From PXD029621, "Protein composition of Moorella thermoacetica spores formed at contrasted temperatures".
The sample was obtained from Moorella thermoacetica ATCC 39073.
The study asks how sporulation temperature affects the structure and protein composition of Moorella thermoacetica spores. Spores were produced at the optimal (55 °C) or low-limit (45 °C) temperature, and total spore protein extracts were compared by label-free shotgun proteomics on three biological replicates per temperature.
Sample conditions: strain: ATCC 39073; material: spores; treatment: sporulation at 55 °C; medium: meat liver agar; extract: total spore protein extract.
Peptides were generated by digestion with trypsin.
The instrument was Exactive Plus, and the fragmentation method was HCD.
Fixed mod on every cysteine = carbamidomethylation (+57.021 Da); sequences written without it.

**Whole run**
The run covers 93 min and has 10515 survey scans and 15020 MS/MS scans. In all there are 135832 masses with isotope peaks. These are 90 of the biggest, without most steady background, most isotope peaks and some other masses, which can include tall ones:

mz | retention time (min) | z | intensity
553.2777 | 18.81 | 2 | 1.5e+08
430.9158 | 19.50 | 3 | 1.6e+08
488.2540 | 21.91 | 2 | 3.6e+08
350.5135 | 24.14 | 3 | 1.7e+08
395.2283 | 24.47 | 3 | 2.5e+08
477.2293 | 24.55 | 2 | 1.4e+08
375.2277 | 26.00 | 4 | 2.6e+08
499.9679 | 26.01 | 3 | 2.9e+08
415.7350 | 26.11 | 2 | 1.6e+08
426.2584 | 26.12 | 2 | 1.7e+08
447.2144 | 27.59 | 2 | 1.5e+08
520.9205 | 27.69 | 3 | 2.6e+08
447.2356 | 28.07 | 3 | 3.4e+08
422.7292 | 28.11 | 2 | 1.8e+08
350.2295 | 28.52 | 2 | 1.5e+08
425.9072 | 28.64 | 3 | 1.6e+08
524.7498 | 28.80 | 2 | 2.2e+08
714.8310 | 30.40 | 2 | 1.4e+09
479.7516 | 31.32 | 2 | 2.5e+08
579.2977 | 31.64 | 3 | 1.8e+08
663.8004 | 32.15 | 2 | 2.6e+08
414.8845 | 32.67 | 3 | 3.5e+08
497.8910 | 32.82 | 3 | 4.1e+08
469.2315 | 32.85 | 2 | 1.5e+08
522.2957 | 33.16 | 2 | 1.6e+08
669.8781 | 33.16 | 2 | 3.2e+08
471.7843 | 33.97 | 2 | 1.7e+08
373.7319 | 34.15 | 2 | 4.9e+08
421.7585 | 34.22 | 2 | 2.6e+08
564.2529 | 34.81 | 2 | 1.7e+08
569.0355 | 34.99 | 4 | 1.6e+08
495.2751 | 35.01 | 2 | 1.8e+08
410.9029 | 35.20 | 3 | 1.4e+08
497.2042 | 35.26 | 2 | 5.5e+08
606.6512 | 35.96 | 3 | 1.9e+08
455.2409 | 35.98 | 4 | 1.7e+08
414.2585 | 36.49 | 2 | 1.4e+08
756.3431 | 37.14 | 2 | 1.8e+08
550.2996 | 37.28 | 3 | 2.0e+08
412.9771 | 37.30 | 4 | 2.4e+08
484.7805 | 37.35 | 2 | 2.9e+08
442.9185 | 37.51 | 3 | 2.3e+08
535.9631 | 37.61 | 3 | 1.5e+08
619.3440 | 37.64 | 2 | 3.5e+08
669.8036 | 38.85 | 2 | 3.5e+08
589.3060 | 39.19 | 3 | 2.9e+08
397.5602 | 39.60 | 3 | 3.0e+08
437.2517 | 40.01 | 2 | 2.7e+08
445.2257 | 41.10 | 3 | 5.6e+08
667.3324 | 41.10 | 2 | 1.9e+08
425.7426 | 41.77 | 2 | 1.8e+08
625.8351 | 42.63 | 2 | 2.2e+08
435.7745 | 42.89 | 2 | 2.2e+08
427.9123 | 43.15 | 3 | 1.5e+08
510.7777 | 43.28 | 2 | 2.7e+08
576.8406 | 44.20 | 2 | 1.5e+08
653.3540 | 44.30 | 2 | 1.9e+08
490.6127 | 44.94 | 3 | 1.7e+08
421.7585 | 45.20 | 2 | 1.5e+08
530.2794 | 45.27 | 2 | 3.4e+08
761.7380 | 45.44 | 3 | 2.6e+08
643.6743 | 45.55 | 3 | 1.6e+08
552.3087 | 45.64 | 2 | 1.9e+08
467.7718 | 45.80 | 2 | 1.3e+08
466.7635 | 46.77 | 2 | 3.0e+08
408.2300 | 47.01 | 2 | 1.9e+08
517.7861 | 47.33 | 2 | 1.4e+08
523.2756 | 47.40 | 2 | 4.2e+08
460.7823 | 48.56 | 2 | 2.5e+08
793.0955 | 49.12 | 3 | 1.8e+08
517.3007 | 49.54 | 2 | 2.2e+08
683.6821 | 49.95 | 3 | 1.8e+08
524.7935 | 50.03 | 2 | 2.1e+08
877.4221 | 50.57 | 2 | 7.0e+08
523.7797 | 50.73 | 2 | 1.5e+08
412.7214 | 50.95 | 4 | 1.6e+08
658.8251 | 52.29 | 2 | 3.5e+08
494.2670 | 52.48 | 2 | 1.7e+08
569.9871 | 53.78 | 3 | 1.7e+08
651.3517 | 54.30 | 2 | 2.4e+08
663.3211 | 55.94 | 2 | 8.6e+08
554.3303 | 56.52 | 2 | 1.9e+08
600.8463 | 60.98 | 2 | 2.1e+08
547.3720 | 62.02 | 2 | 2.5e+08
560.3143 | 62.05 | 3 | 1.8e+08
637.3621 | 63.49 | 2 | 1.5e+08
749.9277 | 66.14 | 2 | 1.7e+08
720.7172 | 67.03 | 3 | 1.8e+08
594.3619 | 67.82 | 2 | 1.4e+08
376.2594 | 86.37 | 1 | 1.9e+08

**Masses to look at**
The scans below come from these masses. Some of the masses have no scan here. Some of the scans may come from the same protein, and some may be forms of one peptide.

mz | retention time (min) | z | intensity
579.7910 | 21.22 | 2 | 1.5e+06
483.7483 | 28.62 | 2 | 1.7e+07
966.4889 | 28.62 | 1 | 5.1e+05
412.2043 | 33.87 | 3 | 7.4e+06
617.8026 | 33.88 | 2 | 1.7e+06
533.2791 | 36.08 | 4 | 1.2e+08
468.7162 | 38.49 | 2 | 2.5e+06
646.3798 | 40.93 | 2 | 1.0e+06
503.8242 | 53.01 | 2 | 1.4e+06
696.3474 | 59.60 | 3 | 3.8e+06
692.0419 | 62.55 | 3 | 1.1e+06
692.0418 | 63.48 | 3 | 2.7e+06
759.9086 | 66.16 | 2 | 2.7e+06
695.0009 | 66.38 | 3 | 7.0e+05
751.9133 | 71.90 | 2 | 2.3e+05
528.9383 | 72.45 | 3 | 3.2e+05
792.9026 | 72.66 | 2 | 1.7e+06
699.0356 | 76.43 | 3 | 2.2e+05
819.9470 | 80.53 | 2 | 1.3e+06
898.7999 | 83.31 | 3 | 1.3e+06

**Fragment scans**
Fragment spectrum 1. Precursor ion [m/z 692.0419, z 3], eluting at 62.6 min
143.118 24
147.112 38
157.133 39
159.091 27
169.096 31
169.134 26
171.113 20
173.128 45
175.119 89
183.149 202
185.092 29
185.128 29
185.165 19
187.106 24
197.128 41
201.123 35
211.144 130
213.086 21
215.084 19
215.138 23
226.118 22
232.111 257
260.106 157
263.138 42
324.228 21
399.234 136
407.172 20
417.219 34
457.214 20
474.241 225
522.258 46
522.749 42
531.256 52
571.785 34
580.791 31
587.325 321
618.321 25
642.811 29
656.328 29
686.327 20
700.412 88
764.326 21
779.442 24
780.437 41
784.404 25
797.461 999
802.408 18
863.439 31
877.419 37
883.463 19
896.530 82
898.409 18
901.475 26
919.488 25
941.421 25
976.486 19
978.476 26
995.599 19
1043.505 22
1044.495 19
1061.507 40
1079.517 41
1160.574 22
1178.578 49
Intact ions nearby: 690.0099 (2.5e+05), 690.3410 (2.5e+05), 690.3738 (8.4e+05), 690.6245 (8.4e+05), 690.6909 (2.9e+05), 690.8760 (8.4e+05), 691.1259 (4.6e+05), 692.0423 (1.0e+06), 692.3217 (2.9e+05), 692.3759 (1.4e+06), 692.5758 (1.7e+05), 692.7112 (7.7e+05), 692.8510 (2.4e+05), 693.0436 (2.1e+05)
Assignments: 175.12 is y1, 417.22 is y4, 474.24 is y5, 587.33 is y6, 700.41 is y7, 797.46 is y8, 399.23 is y8 2+, 896.53 is y9, 995.60 is y10, 260.11 is b2, 407.17 is b3, 457.21 is y5-NH3, 780.44 is y8-NH3, 1061.51 is b9-NH3, 531.26 is b9-NH3 2+, 1160.57 is b10-NH3, 580.79 is b10-NH3 2+, 232.11 is a2, 143.12 is IG-CO internal, 169.13 is VP-CO internal, 171.11 is IG internal, 173.13 is TV-CO internal, 183.15 is PI-CO internal, 197.13 is VP internal, 201.12 is TV internal, 211.14 is PI internal, 215.14 is LT internal, 324.23 is PII internal
Ranking:
  CVFNNKLTTVVPIIGGGQR via the M+1 peak (90%)
Protein: Global transcriptional regulator CodY (codY, Q2RJP4)

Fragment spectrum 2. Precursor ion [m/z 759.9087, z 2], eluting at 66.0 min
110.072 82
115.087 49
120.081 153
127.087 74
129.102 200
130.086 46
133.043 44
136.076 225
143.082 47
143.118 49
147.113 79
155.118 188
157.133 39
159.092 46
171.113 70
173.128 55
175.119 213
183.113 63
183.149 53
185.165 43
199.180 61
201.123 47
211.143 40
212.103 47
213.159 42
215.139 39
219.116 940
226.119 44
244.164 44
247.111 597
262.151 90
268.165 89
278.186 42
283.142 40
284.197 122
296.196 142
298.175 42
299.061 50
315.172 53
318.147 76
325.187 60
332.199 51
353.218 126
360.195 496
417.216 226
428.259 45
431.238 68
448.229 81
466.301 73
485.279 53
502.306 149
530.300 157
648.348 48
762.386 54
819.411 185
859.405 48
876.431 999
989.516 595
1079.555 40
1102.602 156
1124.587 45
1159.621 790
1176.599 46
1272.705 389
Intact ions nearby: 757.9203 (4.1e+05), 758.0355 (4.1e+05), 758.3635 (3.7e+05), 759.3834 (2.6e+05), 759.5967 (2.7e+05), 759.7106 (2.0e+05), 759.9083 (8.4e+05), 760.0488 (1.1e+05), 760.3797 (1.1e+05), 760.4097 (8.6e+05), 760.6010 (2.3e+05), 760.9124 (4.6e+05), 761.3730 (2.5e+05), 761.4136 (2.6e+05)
Assignments: 175.12 is y1, 262.15 is y2, 448.23 is y3, 648.35 is y5, 762.39 is y6, 819.41 is y7, 876.43 is y8, 989.52 is y9, 1102.60 is y10, 1159.62 is y11, 1272.71 is y12, 247.11 is b2, 360.20 is b3, 417.22 is b4, 530.30 is b5, 859.41 is y8-NH3, 183.11 is b2-CH4SO, 296.20 is b3-CH4SO, 353.22 is b4-CH4SO, 466.30 is b5-CH4SO, 219.12 is a2, 332.20 is a3, 502.31 is a5, 143.12 is IG-CO internal, 171.11 is IG internal, 173.13 is SL-CO internal, 185.17 is VI-CO internal, 201.12 is SL internal, 213.16 is VI internal, 284.20 is IGL internal, 159.09 is immonium W
Ranking:
  M(ox)VIGLIGGNSLWSR (99%)
Protein: UbiE/COQ5 methyltransferase (Moth_1176, Q2RJ99)

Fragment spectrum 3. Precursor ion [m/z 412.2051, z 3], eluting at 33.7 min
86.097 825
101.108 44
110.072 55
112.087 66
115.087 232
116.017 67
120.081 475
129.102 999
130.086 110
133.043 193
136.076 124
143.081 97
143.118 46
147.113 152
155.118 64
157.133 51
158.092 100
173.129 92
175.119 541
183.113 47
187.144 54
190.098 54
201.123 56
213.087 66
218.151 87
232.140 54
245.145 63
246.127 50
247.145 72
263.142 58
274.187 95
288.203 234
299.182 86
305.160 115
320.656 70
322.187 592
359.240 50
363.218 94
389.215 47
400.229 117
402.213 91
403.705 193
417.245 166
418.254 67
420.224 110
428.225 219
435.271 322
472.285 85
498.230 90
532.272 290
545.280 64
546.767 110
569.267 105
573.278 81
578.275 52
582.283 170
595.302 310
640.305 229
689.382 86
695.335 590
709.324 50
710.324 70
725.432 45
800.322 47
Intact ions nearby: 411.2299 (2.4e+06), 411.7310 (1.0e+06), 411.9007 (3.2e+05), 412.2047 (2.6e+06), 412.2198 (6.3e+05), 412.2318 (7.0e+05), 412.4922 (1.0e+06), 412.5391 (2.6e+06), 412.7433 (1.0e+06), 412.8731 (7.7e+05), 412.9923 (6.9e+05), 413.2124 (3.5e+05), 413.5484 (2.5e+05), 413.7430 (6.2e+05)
Assignments: 175.12 is y1, 322.19 is y2, 435.27 is y3, 595.30 is y4, 710.32 is y5, 546.77 is y8 2+, 582.28 is y9 2+, 143.08 is b2, 299.18 is b3, 428.23 is b4, 263.14 is b5 2+, 640.31 is b6, 320.66 is b6 2+, 158.09 is y1-NH3, 305.16 is y2-NH3, 578.28 is y4-NH3, 573.28 is y9-H2O 2+, 115.09 is a2, 400.23 is a4, 213.09 is PD internal, 498.23 is REPD internal, 86.10 is immonium L/I, 112.09 is immonium R-NH3, 120.08 is immonium F, 133.04 is immonium C(cam)
Ranking:
  AAREPDCLFR (99%)
Protein: UbiE/COQ5 methyltransferase (Moth_1176, Q2RJ99)

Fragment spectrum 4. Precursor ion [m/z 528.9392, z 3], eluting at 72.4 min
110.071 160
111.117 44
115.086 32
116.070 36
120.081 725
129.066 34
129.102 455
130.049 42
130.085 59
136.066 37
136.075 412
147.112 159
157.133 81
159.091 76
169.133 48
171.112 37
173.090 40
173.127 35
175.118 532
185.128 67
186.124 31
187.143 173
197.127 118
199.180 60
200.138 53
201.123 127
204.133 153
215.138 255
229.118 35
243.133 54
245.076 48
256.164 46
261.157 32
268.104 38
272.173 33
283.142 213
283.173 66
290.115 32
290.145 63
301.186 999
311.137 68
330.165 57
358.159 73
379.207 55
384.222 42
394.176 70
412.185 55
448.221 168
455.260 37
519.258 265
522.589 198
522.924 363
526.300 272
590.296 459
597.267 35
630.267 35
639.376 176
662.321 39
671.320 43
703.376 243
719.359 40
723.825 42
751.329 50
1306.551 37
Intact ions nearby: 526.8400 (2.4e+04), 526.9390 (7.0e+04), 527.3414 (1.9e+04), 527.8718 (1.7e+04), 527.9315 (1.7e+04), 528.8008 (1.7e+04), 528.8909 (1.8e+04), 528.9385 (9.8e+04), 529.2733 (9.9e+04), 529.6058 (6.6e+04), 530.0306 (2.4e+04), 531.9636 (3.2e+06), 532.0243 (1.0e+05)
Assignments: 147.11 is y1, 204.13 is y2, 301.19 is y3, 448.22 is y4, 519.26 is y5, 590.30 is y6, 703.38 is y7, 719.36 is y13 2+, 311.14 is b2, 412.19 is b3, 129.10 is y1-H2O, 130.09 is y1-NH3, 186.12 is y2-H2O, 283.17 is y3-H2O, 384.22 is y4-CH4SO, 455.26 is y5-CH4SO, 526.30 is y6-CH4SO, 639.38 is y7-CH4SO, 394.18 is b3-H2O, 751.33 is b6-H2O, 283.14 is a2, 157.13 is LA-CO internal, 185.13 is LA internal, 187.14 is TL-CO internal, 197.13 is TL-H2O internal, 201.12 is LD-CO internal, 215.14 is TL internal, 229.12 is LD internal, 243.13 is EL internal, 245.08 is DE internal, 256.16 is LAA internal, 290.12 is AAM(ox) internal, 330.17 is TLD internal, 358.16 is LDE internal, 120.08 is immonium F, 136.08 is immonium Y
Ranking:
  FYTLDELLAAM(ox)PGK (99%)
Protein: UbiE/COQ5 methyltransferase (Moth_1176, Q2RJ99)

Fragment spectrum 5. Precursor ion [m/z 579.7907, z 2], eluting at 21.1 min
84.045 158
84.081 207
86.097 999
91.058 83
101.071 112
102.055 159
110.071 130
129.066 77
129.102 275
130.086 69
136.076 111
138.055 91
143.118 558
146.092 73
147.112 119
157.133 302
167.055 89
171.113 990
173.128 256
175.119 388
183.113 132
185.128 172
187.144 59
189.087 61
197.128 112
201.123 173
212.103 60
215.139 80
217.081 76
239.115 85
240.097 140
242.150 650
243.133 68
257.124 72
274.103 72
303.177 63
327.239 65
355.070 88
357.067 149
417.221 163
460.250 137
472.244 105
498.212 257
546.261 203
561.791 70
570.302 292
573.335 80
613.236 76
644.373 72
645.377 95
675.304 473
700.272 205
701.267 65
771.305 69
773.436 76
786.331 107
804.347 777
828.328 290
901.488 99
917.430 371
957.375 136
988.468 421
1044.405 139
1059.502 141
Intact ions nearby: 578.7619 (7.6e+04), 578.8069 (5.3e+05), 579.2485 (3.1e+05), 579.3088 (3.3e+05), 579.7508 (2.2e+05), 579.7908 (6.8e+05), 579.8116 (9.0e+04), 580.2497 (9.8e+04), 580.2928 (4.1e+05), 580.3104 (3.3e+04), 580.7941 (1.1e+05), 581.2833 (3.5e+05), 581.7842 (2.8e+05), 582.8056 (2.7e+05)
Assignments: 175.12 is y1, 303.18 is y2, 417.22 is y3, 546.26 is y4, 675.30 is y5, 804.35 is y6, 917.43 is y7, 988.47 is y8, 1059.50 is y9, 171.11 is b2, 242.15 is b3, 786.33 is y6-H2O, 143.12 is a2, 157.13 is AL-CO internal, 185.13 is AL internal, 215.14 is LE-CO internal, 243.13 is LE internal, 84.05 is immonium E-H2O, 86.10 is immonium L/I, 101.07 is immonium Q, 102.06 is immonium E
Ranking:
  VAALEEENQR (99%)
Protein: Initiation-control protein YabA (Moth_0045, Q2RMF5)

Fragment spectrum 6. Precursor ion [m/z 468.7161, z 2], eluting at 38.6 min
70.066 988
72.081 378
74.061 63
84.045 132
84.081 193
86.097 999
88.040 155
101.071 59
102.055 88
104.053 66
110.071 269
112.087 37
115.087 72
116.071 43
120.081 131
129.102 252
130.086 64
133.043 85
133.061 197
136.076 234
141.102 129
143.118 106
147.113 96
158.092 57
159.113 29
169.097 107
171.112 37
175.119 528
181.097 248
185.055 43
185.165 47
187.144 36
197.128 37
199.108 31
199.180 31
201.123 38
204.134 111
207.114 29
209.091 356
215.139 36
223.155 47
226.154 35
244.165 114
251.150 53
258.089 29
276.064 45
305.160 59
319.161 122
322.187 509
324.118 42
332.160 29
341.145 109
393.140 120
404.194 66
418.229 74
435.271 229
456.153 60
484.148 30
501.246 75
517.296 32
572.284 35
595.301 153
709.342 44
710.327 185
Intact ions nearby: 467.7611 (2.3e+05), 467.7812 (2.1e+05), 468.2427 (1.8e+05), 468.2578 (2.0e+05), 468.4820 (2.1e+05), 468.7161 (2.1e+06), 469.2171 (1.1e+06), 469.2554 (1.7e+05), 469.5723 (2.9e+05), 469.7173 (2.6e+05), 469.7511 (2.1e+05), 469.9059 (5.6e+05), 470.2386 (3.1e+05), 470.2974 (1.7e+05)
Compared with scan 3, the neutral mass is about 298.18 Da lighter. Recurring here: that scan's y1, y2, y3, y4 and y5.
Assignments: 175.12 is y1, 322.19 is y2, 435.27 is y3, 595.30 is y4, 710.33 is y5, 404.19 is y6 2+, 158.09 is y1-NH3, 305.16 is y2-NH3, 209.09 is b2-H2O, 324.12 is b3-H2O, 484.15 is b4-H2O, 102.06 is a1, 199.11 is a2, 276.06 is DC internal, 70.07 is immonium P, 84.05 is immonium E-H2O, 86.10 is immonium L/I, 88.04 is immonium D, 112.09 is immonium R-NH3, 120.08 is immonium F, 133.04 is immonium C(cam)
Ranking:
  EPDCLFR (98%)
Protein: UbiE/COQ5 methyltransferase (Moth_1176, Q2RJ99)

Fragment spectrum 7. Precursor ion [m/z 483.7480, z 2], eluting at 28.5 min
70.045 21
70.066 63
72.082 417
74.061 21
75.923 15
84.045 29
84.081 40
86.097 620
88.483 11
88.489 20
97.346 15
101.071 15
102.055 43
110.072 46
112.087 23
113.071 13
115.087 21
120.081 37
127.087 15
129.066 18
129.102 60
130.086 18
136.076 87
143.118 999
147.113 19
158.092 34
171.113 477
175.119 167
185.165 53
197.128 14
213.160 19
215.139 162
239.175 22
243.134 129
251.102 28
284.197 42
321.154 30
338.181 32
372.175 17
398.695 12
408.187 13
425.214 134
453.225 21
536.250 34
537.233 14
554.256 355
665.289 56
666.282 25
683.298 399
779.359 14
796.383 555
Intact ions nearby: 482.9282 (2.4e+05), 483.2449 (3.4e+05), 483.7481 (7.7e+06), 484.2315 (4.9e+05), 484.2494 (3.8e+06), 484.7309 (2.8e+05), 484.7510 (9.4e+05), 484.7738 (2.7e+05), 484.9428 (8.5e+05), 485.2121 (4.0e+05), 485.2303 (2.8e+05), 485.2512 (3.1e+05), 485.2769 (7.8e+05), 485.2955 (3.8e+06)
Assignments: 175.12 is y1, 338.18 is y2, 425.21 is y3, 554.26 is y4, 683.30 is y5, 796.38 is y6, 398.70 is y6 2+, 171.11 is b2, 284.20 is b3, 158.09 is y1-NH3, 321.15 is y2-NH3, 408.19 is y3-NH3, 536.25 is y4-H2O, 537.23 is y4-NH3, 665.29 is y5-H2O, 779.36 is y6-NH3, 143.12 is a2, 185.17 is VL-CO internal, 213.16 is VL internal, 215.14 is LE-CO internal, 243.13 is LE internal, 251.10 is SY internal, 372.18 is LEE internal, 72.08 is immonium V, 84.05 is immonium E-H2O, 86.10 is immonium L/I, 102.06 is immonium E, 112.09 is immonium R-NH3, 136.08 is immonium Y
Ranking:
  AVLEESYR (99%)
Protein: UbiE/COQ5 methyltransferase (Moth_1176, Q2RJ99)

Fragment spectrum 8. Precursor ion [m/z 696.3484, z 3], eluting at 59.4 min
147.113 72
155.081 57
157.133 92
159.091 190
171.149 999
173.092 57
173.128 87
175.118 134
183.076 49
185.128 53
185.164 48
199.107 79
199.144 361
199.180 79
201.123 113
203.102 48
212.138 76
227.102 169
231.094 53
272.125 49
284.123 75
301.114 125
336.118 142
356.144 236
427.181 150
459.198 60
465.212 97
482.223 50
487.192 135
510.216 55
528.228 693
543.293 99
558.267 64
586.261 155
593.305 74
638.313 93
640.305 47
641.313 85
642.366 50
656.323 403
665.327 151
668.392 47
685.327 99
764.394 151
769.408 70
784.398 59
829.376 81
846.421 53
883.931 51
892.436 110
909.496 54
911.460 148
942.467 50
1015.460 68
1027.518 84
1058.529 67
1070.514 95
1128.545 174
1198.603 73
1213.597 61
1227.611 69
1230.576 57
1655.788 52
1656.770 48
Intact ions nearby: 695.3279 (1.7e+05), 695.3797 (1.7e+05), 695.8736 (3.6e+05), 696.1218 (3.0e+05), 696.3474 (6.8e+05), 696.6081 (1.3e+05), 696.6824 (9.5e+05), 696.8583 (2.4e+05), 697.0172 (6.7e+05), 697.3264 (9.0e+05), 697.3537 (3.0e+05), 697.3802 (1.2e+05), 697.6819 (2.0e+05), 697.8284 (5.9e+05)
Assignments: none
Ranking: not identified
Several fragments fit a peptide of similar m/z: YGDFFVTVTGCK/2 at m/z 697.33, with 147.11 is y1, 336.12 is b3, 465.21 is y4, 665.33 is y6, 764.39 is y7, 911.46 is y8, 1058.53 is y9, 1230.58 is y11

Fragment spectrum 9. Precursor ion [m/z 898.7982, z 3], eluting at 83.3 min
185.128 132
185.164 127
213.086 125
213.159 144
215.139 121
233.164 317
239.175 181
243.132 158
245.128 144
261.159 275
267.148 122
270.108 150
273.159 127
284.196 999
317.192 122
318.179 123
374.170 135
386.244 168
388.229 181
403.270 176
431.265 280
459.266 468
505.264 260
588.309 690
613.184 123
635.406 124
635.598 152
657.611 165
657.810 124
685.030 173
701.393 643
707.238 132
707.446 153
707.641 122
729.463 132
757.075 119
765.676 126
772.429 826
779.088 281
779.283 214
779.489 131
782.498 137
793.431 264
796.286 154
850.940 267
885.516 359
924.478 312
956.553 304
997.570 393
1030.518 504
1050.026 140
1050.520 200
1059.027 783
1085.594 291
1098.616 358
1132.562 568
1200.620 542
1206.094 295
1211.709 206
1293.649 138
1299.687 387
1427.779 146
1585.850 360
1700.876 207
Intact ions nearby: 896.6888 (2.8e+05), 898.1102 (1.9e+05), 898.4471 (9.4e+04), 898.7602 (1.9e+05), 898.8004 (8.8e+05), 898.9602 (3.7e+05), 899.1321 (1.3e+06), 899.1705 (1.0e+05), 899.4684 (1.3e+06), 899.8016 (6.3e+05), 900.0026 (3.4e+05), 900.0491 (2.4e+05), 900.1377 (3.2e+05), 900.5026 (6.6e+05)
Assignments: 317.19 is y3, 388.23 is y4, 459.27 is y5, 588.31 is y6, 701.39 is y7, 772.43 is y8, 885.52 is y9, 956.55 is y10, 1085.59 is y11, 1200.62 is y12, 1299.69 is y13, 1427.78 is y14, 1585.85 is y16, 793.43 is y16 2+, 1700.88 is y17, 850.94 is y17 2+, 924.48 is y18 2+, 1030.52 is y20 2+, 1059.03 is y21 2+, 1132.56 is y22 2+, 1206.09 is y23 2+, 284.20 is b3, 431.27 is b4, 1050.03 is y21-H2O 2+, 1050.52 is y21-NH3 2+, 403.27 is a4, 185.13 is AL internal, 185.16 is VL-CO internal, 213.09 is PD internal, 213.16 is VL internal, 215.14 is IE-CO internal, 233.16 is LF-CO internal, 243.13 is IE internal, 261.16 is LF internal, 270.11 is GPD internal
Ranking:
  AVLFFGPDFDGTKVDEALAIEAAAAR (99%)
Protein: UbiE/COQ5 methyltransferase (Moth_1176, Q2RJ99)

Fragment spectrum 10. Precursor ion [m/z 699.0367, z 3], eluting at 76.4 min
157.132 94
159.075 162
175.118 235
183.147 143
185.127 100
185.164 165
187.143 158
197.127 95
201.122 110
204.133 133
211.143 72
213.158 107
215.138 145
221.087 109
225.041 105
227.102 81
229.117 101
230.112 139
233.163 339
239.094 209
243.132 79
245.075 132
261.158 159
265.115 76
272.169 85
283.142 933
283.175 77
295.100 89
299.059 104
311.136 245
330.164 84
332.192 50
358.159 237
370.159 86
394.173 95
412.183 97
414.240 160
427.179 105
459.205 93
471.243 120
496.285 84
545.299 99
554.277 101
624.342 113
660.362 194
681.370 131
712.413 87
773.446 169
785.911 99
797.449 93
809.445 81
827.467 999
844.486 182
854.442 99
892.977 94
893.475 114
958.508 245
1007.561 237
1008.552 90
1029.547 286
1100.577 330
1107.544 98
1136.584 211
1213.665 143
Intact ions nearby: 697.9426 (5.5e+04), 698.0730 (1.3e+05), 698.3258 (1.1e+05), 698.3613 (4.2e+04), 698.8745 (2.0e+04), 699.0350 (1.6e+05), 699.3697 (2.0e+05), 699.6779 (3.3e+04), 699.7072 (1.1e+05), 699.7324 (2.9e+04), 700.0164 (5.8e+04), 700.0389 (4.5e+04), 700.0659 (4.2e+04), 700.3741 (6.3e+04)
Relative to scan 4, this peptide measures about 510.29 Da heavier. Recurring here: scan 4's b2, b3 and y2. Moved by the same mass: that scan's y4 to 958.51 (y9 here), y5 to 1029.55 (y10 here), y6 to 1100.58 (y11 here), y7 to 1213.67 (y12 here).
Assignments: 204.13 is y2, 332.19 is y3, 545.30 is y5, 827.47 is y8, 414.24 is y8 2+, 958.51 is y9, 1029.55 is y10, 1100.58 is y11, 1213.67 is y12, 785.91 is y15 2+, 892.98 is y17 2+, 311.14 is b2, 412.18 is b3, 471.24 is y9-NH3 2+, 394.17 is b3-H2O, 283.14 is a2, 157.13 is LA-CO internal, 185.13 is LA internal, 187.14 is TL-CO internal, 197.13 is TL-H2O internal, 201.12 is LD-CO internal, 215.14 is TL internal, 229.12 is LD internal, 243.13 is EL internal, 245.08 is DE internal, 265.12 is YT internal, 283.18 is PGK internal, 330.16 is TLD internal, 358.16 is LDE internal, 459.21 is TLDE internal, 496.29 is PGKNV internal, 624.34 is PGKNVQ internal, 893.48 is y17 2+ M+1
Ranking:
  FYTLDELLAAMPGKNVQGK (99%)
Protein: UbiE/COQ5 methyltransferase (Moth_1176, Q2RJ99)

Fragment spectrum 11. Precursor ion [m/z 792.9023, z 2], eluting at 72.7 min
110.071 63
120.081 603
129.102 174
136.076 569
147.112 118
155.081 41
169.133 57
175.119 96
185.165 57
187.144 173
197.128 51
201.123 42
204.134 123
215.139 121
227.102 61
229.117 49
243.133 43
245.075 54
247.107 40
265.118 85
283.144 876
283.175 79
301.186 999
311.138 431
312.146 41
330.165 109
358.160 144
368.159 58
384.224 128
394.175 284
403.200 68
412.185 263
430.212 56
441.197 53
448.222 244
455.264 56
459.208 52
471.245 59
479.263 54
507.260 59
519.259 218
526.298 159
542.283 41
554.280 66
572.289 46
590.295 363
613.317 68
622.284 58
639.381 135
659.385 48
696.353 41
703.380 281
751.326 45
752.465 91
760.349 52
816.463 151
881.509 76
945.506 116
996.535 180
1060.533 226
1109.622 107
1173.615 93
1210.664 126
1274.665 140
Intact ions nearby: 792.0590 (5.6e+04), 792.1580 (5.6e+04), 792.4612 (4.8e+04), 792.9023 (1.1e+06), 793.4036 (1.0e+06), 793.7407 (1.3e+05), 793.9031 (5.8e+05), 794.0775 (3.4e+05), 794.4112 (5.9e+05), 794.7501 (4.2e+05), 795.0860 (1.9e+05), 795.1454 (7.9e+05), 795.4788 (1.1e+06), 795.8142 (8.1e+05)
The same neutral mass as scan 4, at another charge and at about the same time. Recurring here: scan 4's b3, y1, y2, y3, y4, y5, y6 and y7.
Assignments: 147.11 is y1, 204.13 is y2, 301.19 is y3, 448.22 is y4, 519.26 is y5, 590.30 is y6, 703.38 is y7, 816.46 is y8, 945.51 is y9, 1060.53 is y10, 1173.62 is y11, 1274.67 is y12, 311.14 is b2, 412.19 is b3, 129.10 is y1-H2O, 283.18 is y3-H2O, 384.22 is y4-CH4SO, 430.21 is y4-H2O, 455.26 is y5-CH4SO, 526.30 is y6-CH4SO, 639.38 is y7-CH4SO, 752.47 is y8-CH4SO, 881.51 is y9-CH4SO, 996.54 is y10-CH4SO, 1109.62 is y11-CH4SO, 1210.66 is y12-CH4SO, 394.18 is b3-H2O, 507.26 is b4-H2O, 622.28 is b5-H2O, 751.33 is b6-H2O, 283.14 is a2, 155.08 is PG internal, 187.14 is TL-CO internal, 197.13 is TL-H2O internal, 201.12 is LD-CO internal, 215.14 is TL internal, 229.12 is LD internal, 243.13 is EL internal, 245.08 is DE internal, 247.11 is YT-H2O internal, 265.12 is YT internal, 330.17 is TLD internal, 358.16 is LDE internal, 403.20 is LAAM(ox) internal, 459.21 is TLDE internal, 471.25 is LDEL internal, 120.08 is immonium F, 136.08 is immonium Y
Ranking:
  FYTLDELLAAM(ox)PGK (99%)
Protein: UbiE/COQ5 methyltransferase (Moth_1176, Q2RJ99)

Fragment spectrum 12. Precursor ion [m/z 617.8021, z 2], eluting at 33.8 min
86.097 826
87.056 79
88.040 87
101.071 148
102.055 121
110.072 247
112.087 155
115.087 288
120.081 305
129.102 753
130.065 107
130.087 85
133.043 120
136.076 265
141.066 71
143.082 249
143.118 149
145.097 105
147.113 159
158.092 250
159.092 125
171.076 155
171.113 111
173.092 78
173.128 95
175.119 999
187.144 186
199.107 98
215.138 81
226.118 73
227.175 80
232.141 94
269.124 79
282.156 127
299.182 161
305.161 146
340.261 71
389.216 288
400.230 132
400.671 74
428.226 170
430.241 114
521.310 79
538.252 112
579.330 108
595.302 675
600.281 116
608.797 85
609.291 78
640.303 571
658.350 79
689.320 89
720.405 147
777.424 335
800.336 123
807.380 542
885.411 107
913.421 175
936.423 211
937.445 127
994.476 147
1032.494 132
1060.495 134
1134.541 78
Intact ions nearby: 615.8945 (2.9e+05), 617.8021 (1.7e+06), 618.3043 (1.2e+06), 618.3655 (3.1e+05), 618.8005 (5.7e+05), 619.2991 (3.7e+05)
The same neutral mass as scan 3, in a different charge state and at about the same time. The peaks in common include that scan's b2, b3, b4, b6, y1 and y4.
Assignments: 175.12 is y1, 595.30 is y4, 807.38 is y6, 936.42 is y7, 143.08 is b2, 299.18 is b3, 428.23 is b4, 640.30 is b6, 800.34 is b7, 400.67 is b7 2+, 913.42 is b8, 1060.50 is b9, 158.09 is y1-NH3, 305.16 is y2-NH3, 538.25 is y8-NH3 2+, 282.16 is b3-NH3, 115.09 is a2, 400.23 is a4, 1032.49 is a9, 608.80 is precursor-H2O 2+, 609.29 is precursor-NH3 2+, 86.10 is immonium L/I, 88.04 is immonium D, 102.06 is immonium E, 112.09 is immonium R-NH3, 120.08 is immonium F, 133.04 is immonium C(cam)
Ranking:
  AAREPDCLFR (99%)
Protein: UbiE/COQ5 methyltransferase (Moth_1176, Q2RJ99)

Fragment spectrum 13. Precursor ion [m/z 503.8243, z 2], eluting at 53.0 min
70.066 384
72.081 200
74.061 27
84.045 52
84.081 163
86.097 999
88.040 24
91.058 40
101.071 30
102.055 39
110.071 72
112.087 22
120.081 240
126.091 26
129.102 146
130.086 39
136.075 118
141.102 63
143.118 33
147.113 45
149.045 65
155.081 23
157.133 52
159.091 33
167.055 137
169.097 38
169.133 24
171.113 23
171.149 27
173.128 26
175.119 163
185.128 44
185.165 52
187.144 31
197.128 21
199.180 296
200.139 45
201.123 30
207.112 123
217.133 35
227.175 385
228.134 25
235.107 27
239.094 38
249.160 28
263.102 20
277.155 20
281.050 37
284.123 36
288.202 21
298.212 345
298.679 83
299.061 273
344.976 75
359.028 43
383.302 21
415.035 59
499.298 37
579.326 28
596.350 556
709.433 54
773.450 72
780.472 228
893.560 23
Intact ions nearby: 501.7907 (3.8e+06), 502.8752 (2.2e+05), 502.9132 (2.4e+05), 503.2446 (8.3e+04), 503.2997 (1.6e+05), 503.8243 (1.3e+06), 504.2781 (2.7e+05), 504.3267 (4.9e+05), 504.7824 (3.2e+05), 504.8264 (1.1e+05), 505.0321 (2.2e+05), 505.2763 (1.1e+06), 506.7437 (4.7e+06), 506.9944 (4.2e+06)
Assignments: 175.12 is y1, 288.20 is y2, 499.30 is y5, 596.35 is y6, 298.68 is y6 2+, 709.43 is y7, 780.47 is y8, 893.56 is y9, 227.18 is b2, 298.21 is b3, 579.33 is y6-NH3, 199.18 is a2, 143.12 is GI-CO internal, 155.08 is PG internal, 157.13 is LA-CO internal, 171.11 is GI internal, 185.13 is LA internal, 70.07 is immonium P, 86.10 is immonium L/I, 112.09 is immonium R-NH3
Ranking:
  ILALPGPGIR (99%)
Protein: FeoA (Moth_1183, Q2RJ92)

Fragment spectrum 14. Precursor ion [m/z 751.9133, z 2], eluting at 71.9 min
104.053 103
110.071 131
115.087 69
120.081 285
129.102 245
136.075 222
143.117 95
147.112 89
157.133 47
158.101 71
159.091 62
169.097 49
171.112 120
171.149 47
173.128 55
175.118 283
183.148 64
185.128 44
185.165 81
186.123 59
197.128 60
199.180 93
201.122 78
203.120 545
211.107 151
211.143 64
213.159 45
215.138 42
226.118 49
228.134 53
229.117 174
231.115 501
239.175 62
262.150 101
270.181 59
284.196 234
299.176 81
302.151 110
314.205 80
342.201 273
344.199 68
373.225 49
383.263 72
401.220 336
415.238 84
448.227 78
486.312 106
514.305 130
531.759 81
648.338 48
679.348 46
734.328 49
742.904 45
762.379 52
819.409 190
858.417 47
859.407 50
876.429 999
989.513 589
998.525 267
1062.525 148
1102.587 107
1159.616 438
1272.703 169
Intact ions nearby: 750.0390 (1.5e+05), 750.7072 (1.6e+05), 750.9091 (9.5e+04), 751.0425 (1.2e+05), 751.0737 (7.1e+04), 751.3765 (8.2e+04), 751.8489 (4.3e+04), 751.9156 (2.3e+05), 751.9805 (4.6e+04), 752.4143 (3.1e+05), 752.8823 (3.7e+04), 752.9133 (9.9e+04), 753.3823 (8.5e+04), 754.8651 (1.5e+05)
Relative to scan 2, the neutral mass is about 15.99 Da lighter. Recurring here: that scan's y5, y6, y7, y8, y9, y10, y11 and y12. Shifted by that mass: that scan's b2 to 231.12, b3 to 344.20, b4 to 401.22, b5 to 514.31.
Assignments: 175.12 is y1, 262.15 is y2, 448.23 is y3, 648.34 is y5, 762.38 is y6, 819.41 is y7, 876.43 is y8, 989.51 is y9, 1102.59 is y10, 1159.62 is y11, 1272.70 is y12, 231.12 is b2, 344.20 is b3, 401.22 is b4, 514.31 is b5, 858.42 is y8-H2O, 859.41 is y8-NH3, 203.12 is a2, 373.23 is a4, 486.31 is a5, 742.90 is precursor-H2O 2+, 143.12 is IG-CO internal, 171.11 is IG internal, 173.13 is SL-CO internal, 185.17 is VI-CO internal, 201.12 is SL internal, 213.16 is VI internal, 228.13 is IGG internal, 270.18 is VIG internal, 284.20 is IGL internal, 383.26 is VIGL internal, 104.05 is immonium M, 159.09 is immonium W
Ranking:
  MVIGLIGGNSLWSR (99%)
Protein: UbiE/COQ5 methyltransferase (Moth_1176, Q2RJ99)

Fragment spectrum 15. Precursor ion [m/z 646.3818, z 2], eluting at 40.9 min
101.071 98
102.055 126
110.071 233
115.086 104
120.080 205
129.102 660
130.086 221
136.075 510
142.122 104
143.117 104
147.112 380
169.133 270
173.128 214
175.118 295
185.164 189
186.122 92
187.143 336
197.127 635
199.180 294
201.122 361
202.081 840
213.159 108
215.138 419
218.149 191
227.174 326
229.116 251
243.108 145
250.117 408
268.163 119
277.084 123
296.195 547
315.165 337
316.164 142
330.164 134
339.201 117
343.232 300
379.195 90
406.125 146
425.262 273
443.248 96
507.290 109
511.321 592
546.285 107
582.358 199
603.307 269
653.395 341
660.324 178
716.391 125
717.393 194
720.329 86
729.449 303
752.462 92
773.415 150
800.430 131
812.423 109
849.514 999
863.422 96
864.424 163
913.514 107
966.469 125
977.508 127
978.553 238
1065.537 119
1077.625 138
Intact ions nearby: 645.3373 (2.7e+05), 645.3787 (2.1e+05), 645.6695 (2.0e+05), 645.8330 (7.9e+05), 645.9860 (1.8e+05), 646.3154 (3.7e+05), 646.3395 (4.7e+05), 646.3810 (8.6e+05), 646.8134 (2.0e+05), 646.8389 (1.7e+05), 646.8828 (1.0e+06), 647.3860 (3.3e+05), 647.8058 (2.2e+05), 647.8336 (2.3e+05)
Assignments: 147.11 is y1, 343.23 is y3, 511.32 is y5, 582.36 is y6, 653.40 is y7, 752.46 is y8, 849.51 is y9, 425.26 is y9 2+, 978.55 is y10, 1077.63 is y11, 215.14 is b2, 443.25 is b4, 129.10 is y1-H2O, 130.09 is y1-NH3, 197.13 is b2-H2O, 296.20 is b3-H2O, 187.14 is a2, 268.16 is PVA internal, 330.16 is TVE internal, 339.20 is PVAA internal, 507.29 is PVAAPA internal, 102.06 is immonium E
Ranking:
  ITVEPVAAPAPVK (99%)
Protein: FeoA (Moth_1183, Q2RJ92)

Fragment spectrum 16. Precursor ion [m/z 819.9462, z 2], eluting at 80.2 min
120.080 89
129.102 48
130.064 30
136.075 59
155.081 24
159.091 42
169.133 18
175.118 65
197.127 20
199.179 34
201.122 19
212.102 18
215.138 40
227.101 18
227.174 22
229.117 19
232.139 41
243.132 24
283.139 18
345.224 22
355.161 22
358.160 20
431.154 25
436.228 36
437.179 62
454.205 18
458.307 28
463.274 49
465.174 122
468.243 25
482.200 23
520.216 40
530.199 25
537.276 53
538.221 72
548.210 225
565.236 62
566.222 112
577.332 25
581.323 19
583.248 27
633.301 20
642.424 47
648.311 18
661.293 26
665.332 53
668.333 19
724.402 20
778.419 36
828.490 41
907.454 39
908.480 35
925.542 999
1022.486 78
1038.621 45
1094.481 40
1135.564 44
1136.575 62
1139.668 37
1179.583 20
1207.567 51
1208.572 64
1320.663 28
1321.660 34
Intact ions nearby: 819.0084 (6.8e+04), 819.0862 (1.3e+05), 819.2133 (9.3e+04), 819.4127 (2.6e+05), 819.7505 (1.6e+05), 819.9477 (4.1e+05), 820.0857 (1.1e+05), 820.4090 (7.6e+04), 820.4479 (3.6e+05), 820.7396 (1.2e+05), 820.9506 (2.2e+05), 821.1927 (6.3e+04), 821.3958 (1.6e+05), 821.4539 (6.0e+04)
Assignments: none
Ranking: no peptide assigned

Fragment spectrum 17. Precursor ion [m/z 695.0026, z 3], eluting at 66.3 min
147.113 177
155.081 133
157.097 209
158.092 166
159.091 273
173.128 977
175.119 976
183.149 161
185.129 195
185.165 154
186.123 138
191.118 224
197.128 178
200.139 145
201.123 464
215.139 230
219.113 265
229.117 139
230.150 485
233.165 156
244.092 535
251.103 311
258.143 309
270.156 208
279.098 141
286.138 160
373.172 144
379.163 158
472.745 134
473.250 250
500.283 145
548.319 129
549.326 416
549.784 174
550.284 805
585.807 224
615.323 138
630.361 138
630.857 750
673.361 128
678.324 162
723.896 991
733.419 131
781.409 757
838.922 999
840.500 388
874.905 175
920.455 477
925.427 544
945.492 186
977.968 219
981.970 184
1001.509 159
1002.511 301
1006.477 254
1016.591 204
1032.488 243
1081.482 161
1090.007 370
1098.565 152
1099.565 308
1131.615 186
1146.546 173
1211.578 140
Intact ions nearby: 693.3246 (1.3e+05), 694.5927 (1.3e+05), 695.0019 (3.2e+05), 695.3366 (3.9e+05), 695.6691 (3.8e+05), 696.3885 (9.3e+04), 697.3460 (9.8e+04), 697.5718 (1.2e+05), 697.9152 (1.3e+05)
Assignments: 175.12 is y1, 630.36 is y6, 840.50 is y8, 549.33 is y10 2+, 630.86 is y11 2+, 723.90 is y12 2+, 781.41 is y13 2+, 838.92 is y14 2+, 920.46 is y15 2+, 977.97 is y16 2+, 1006.48 is y17 2+, 244.09 is b3, 158.09 is y1-NH3, 159.09 is immonium W
Ranking:
  AGDYDDWYTRPLGALVDR (99%)
Protein: UbiE/COQ5 methyltransferase (Moth_1176, Q2RJ99)

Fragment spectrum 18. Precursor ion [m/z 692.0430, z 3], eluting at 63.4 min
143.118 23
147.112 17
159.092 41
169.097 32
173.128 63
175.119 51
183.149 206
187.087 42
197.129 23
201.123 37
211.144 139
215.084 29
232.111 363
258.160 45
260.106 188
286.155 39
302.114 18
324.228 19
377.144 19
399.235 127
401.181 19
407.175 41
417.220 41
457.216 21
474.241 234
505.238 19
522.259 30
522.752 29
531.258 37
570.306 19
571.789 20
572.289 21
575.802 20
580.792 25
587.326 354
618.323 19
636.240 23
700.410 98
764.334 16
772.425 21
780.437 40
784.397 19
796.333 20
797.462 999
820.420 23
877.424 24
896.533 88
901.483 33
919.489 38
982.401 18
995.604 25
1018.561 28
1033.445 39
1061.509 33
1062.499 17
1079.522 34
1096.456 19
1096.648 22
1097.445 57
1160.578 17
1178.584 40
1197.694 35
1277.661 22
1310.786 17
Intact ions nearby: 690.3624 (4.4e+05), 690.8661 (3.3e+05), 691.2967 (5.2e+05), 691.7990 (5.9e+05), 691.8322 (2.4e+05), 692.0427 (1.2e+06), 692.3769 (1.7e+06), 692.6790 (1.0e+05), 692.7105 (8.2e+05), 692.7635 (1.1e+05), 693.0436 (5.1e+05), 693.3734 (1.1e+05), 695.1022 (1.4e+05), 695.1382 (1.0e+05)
Assignments: 175.12 is y1, 417.22 is y4, 474.24 is y5, 587.33 is y6, 700.41 is y7, 797.46 is y8, 399.24 is y8 2+, 896.53 is y9, 995.60 is y10, 1096.65 is y11, 1197.69 is y12, 1310.79 is y13, 260.11 is b2, 407.18 is b3, 457.22 is y5-NH3, 780.44 is y8-NH3, 1061.51 is b9-NH3, 531.26 is b9-NH3 2+, 1160.58 is b10-NH3, 580.79 is b10-NH3 2+, 232.11 is a2, 173.13 is TV-CO internal, 183.15 is PI-CO internal, 197.13 is VP internal, 201.12 is TV internal, 211.14 is PI internal, 324.23 is PII internal
Ranking:
  CVFNNKLTTVVPIIGGGQR via the M+1 peak (90%)
Protein: Global transcriptional regulator CodY (codY, Q2RJP4)

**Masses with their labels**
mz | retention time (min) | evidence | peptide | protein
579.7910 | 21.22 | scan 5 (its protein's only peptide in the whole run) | VAALEEENQR | Initiation-control protein YabA (Q2RMF5) (rests on one peptide)
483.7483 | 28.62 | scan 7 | AVLEESYR | UbiE/COQ5 methyltransferase (Q2RJ99)
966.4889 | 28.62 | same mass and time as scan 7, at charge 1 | AVLEESYR | UbiE/COQ5 methyltransferase (Q2RJ99)
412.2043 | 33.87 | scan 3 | AAREPDCLFR | UbiE/COQ5 methyltransferase (Q2RJ99)
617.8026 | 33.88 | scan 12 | AAREPDCLFR | UbiE/COQ5 methyltransferase (Q2RJ99)
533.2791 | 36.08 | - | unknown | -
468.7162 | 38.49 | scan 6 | EPDCLFR | UbiE/COQ5 methyltransferase (Q2RJ99)
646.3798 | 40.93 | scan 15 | ITVEPVAAPAPVK | FeoA (Q2RJ92)
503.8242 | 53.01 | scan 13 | ILALPGPGIR | FeoA (Q2RJ92)
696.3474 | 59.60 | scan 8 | unknown | -
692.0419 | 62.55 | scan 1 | CVFNNKLTTVVPIIGGGQR via the M+1 peak | codY
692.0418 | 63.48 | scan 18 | CVFNNKLTTVVPIIGGGQR via the M+1 peak | codY
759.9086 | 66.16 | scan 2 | M(ox)VIGLIGGNSLWSR | UbiE/COQ5 methyltransferase (Q2RJ99)
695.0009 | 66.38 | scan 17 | AGDYDDWYTRPLGALVDR | UbiE/COQ5 methyltransferase (Q2RJ99)
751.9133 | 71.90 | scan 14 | MVIGLIGGNSLWSR | UbiE/COQ5 methyltransferase (Q2RJ99)
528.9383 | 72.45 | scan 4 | FYTLDELLAAM(ox)PGK | UbiE/COQ5 methyltransferase (Q2RJ99)
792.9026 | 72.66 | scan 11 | FYTLDELLAAM(ox)PGK | UbiE/COQ5 methyltransferase (Q2RJ99)
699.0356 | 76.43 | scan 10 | FYTLDELLAAMPGKNVQGK | UbiE/COQ5 methyltransferase (Q2RJ99)
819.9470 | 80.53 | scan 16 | unknown | -
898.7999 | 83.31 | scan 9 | AVLFFGPDFDGTKVDEALAIEAAAAR | UbiE/COQ5 methyltransferase (Q2RJ99)

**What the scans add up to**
- Scans 2, 3, 4, 6, 7, 9, 10, 11, 12, 14 and 17: 8 peptides of UbiE/COQ5 methyltransferase (Moth_1176, Q2RJ99). These scans cover residues 9-26, 123-130, 138-151, 157-166 and 170-214 of its 230 residues.
- Scans 13 and 15: 2 peptides of FeoA (Moth_1183, Q2RJ92). These scans cover residues 14-23 and 67-79 of its 92 residues.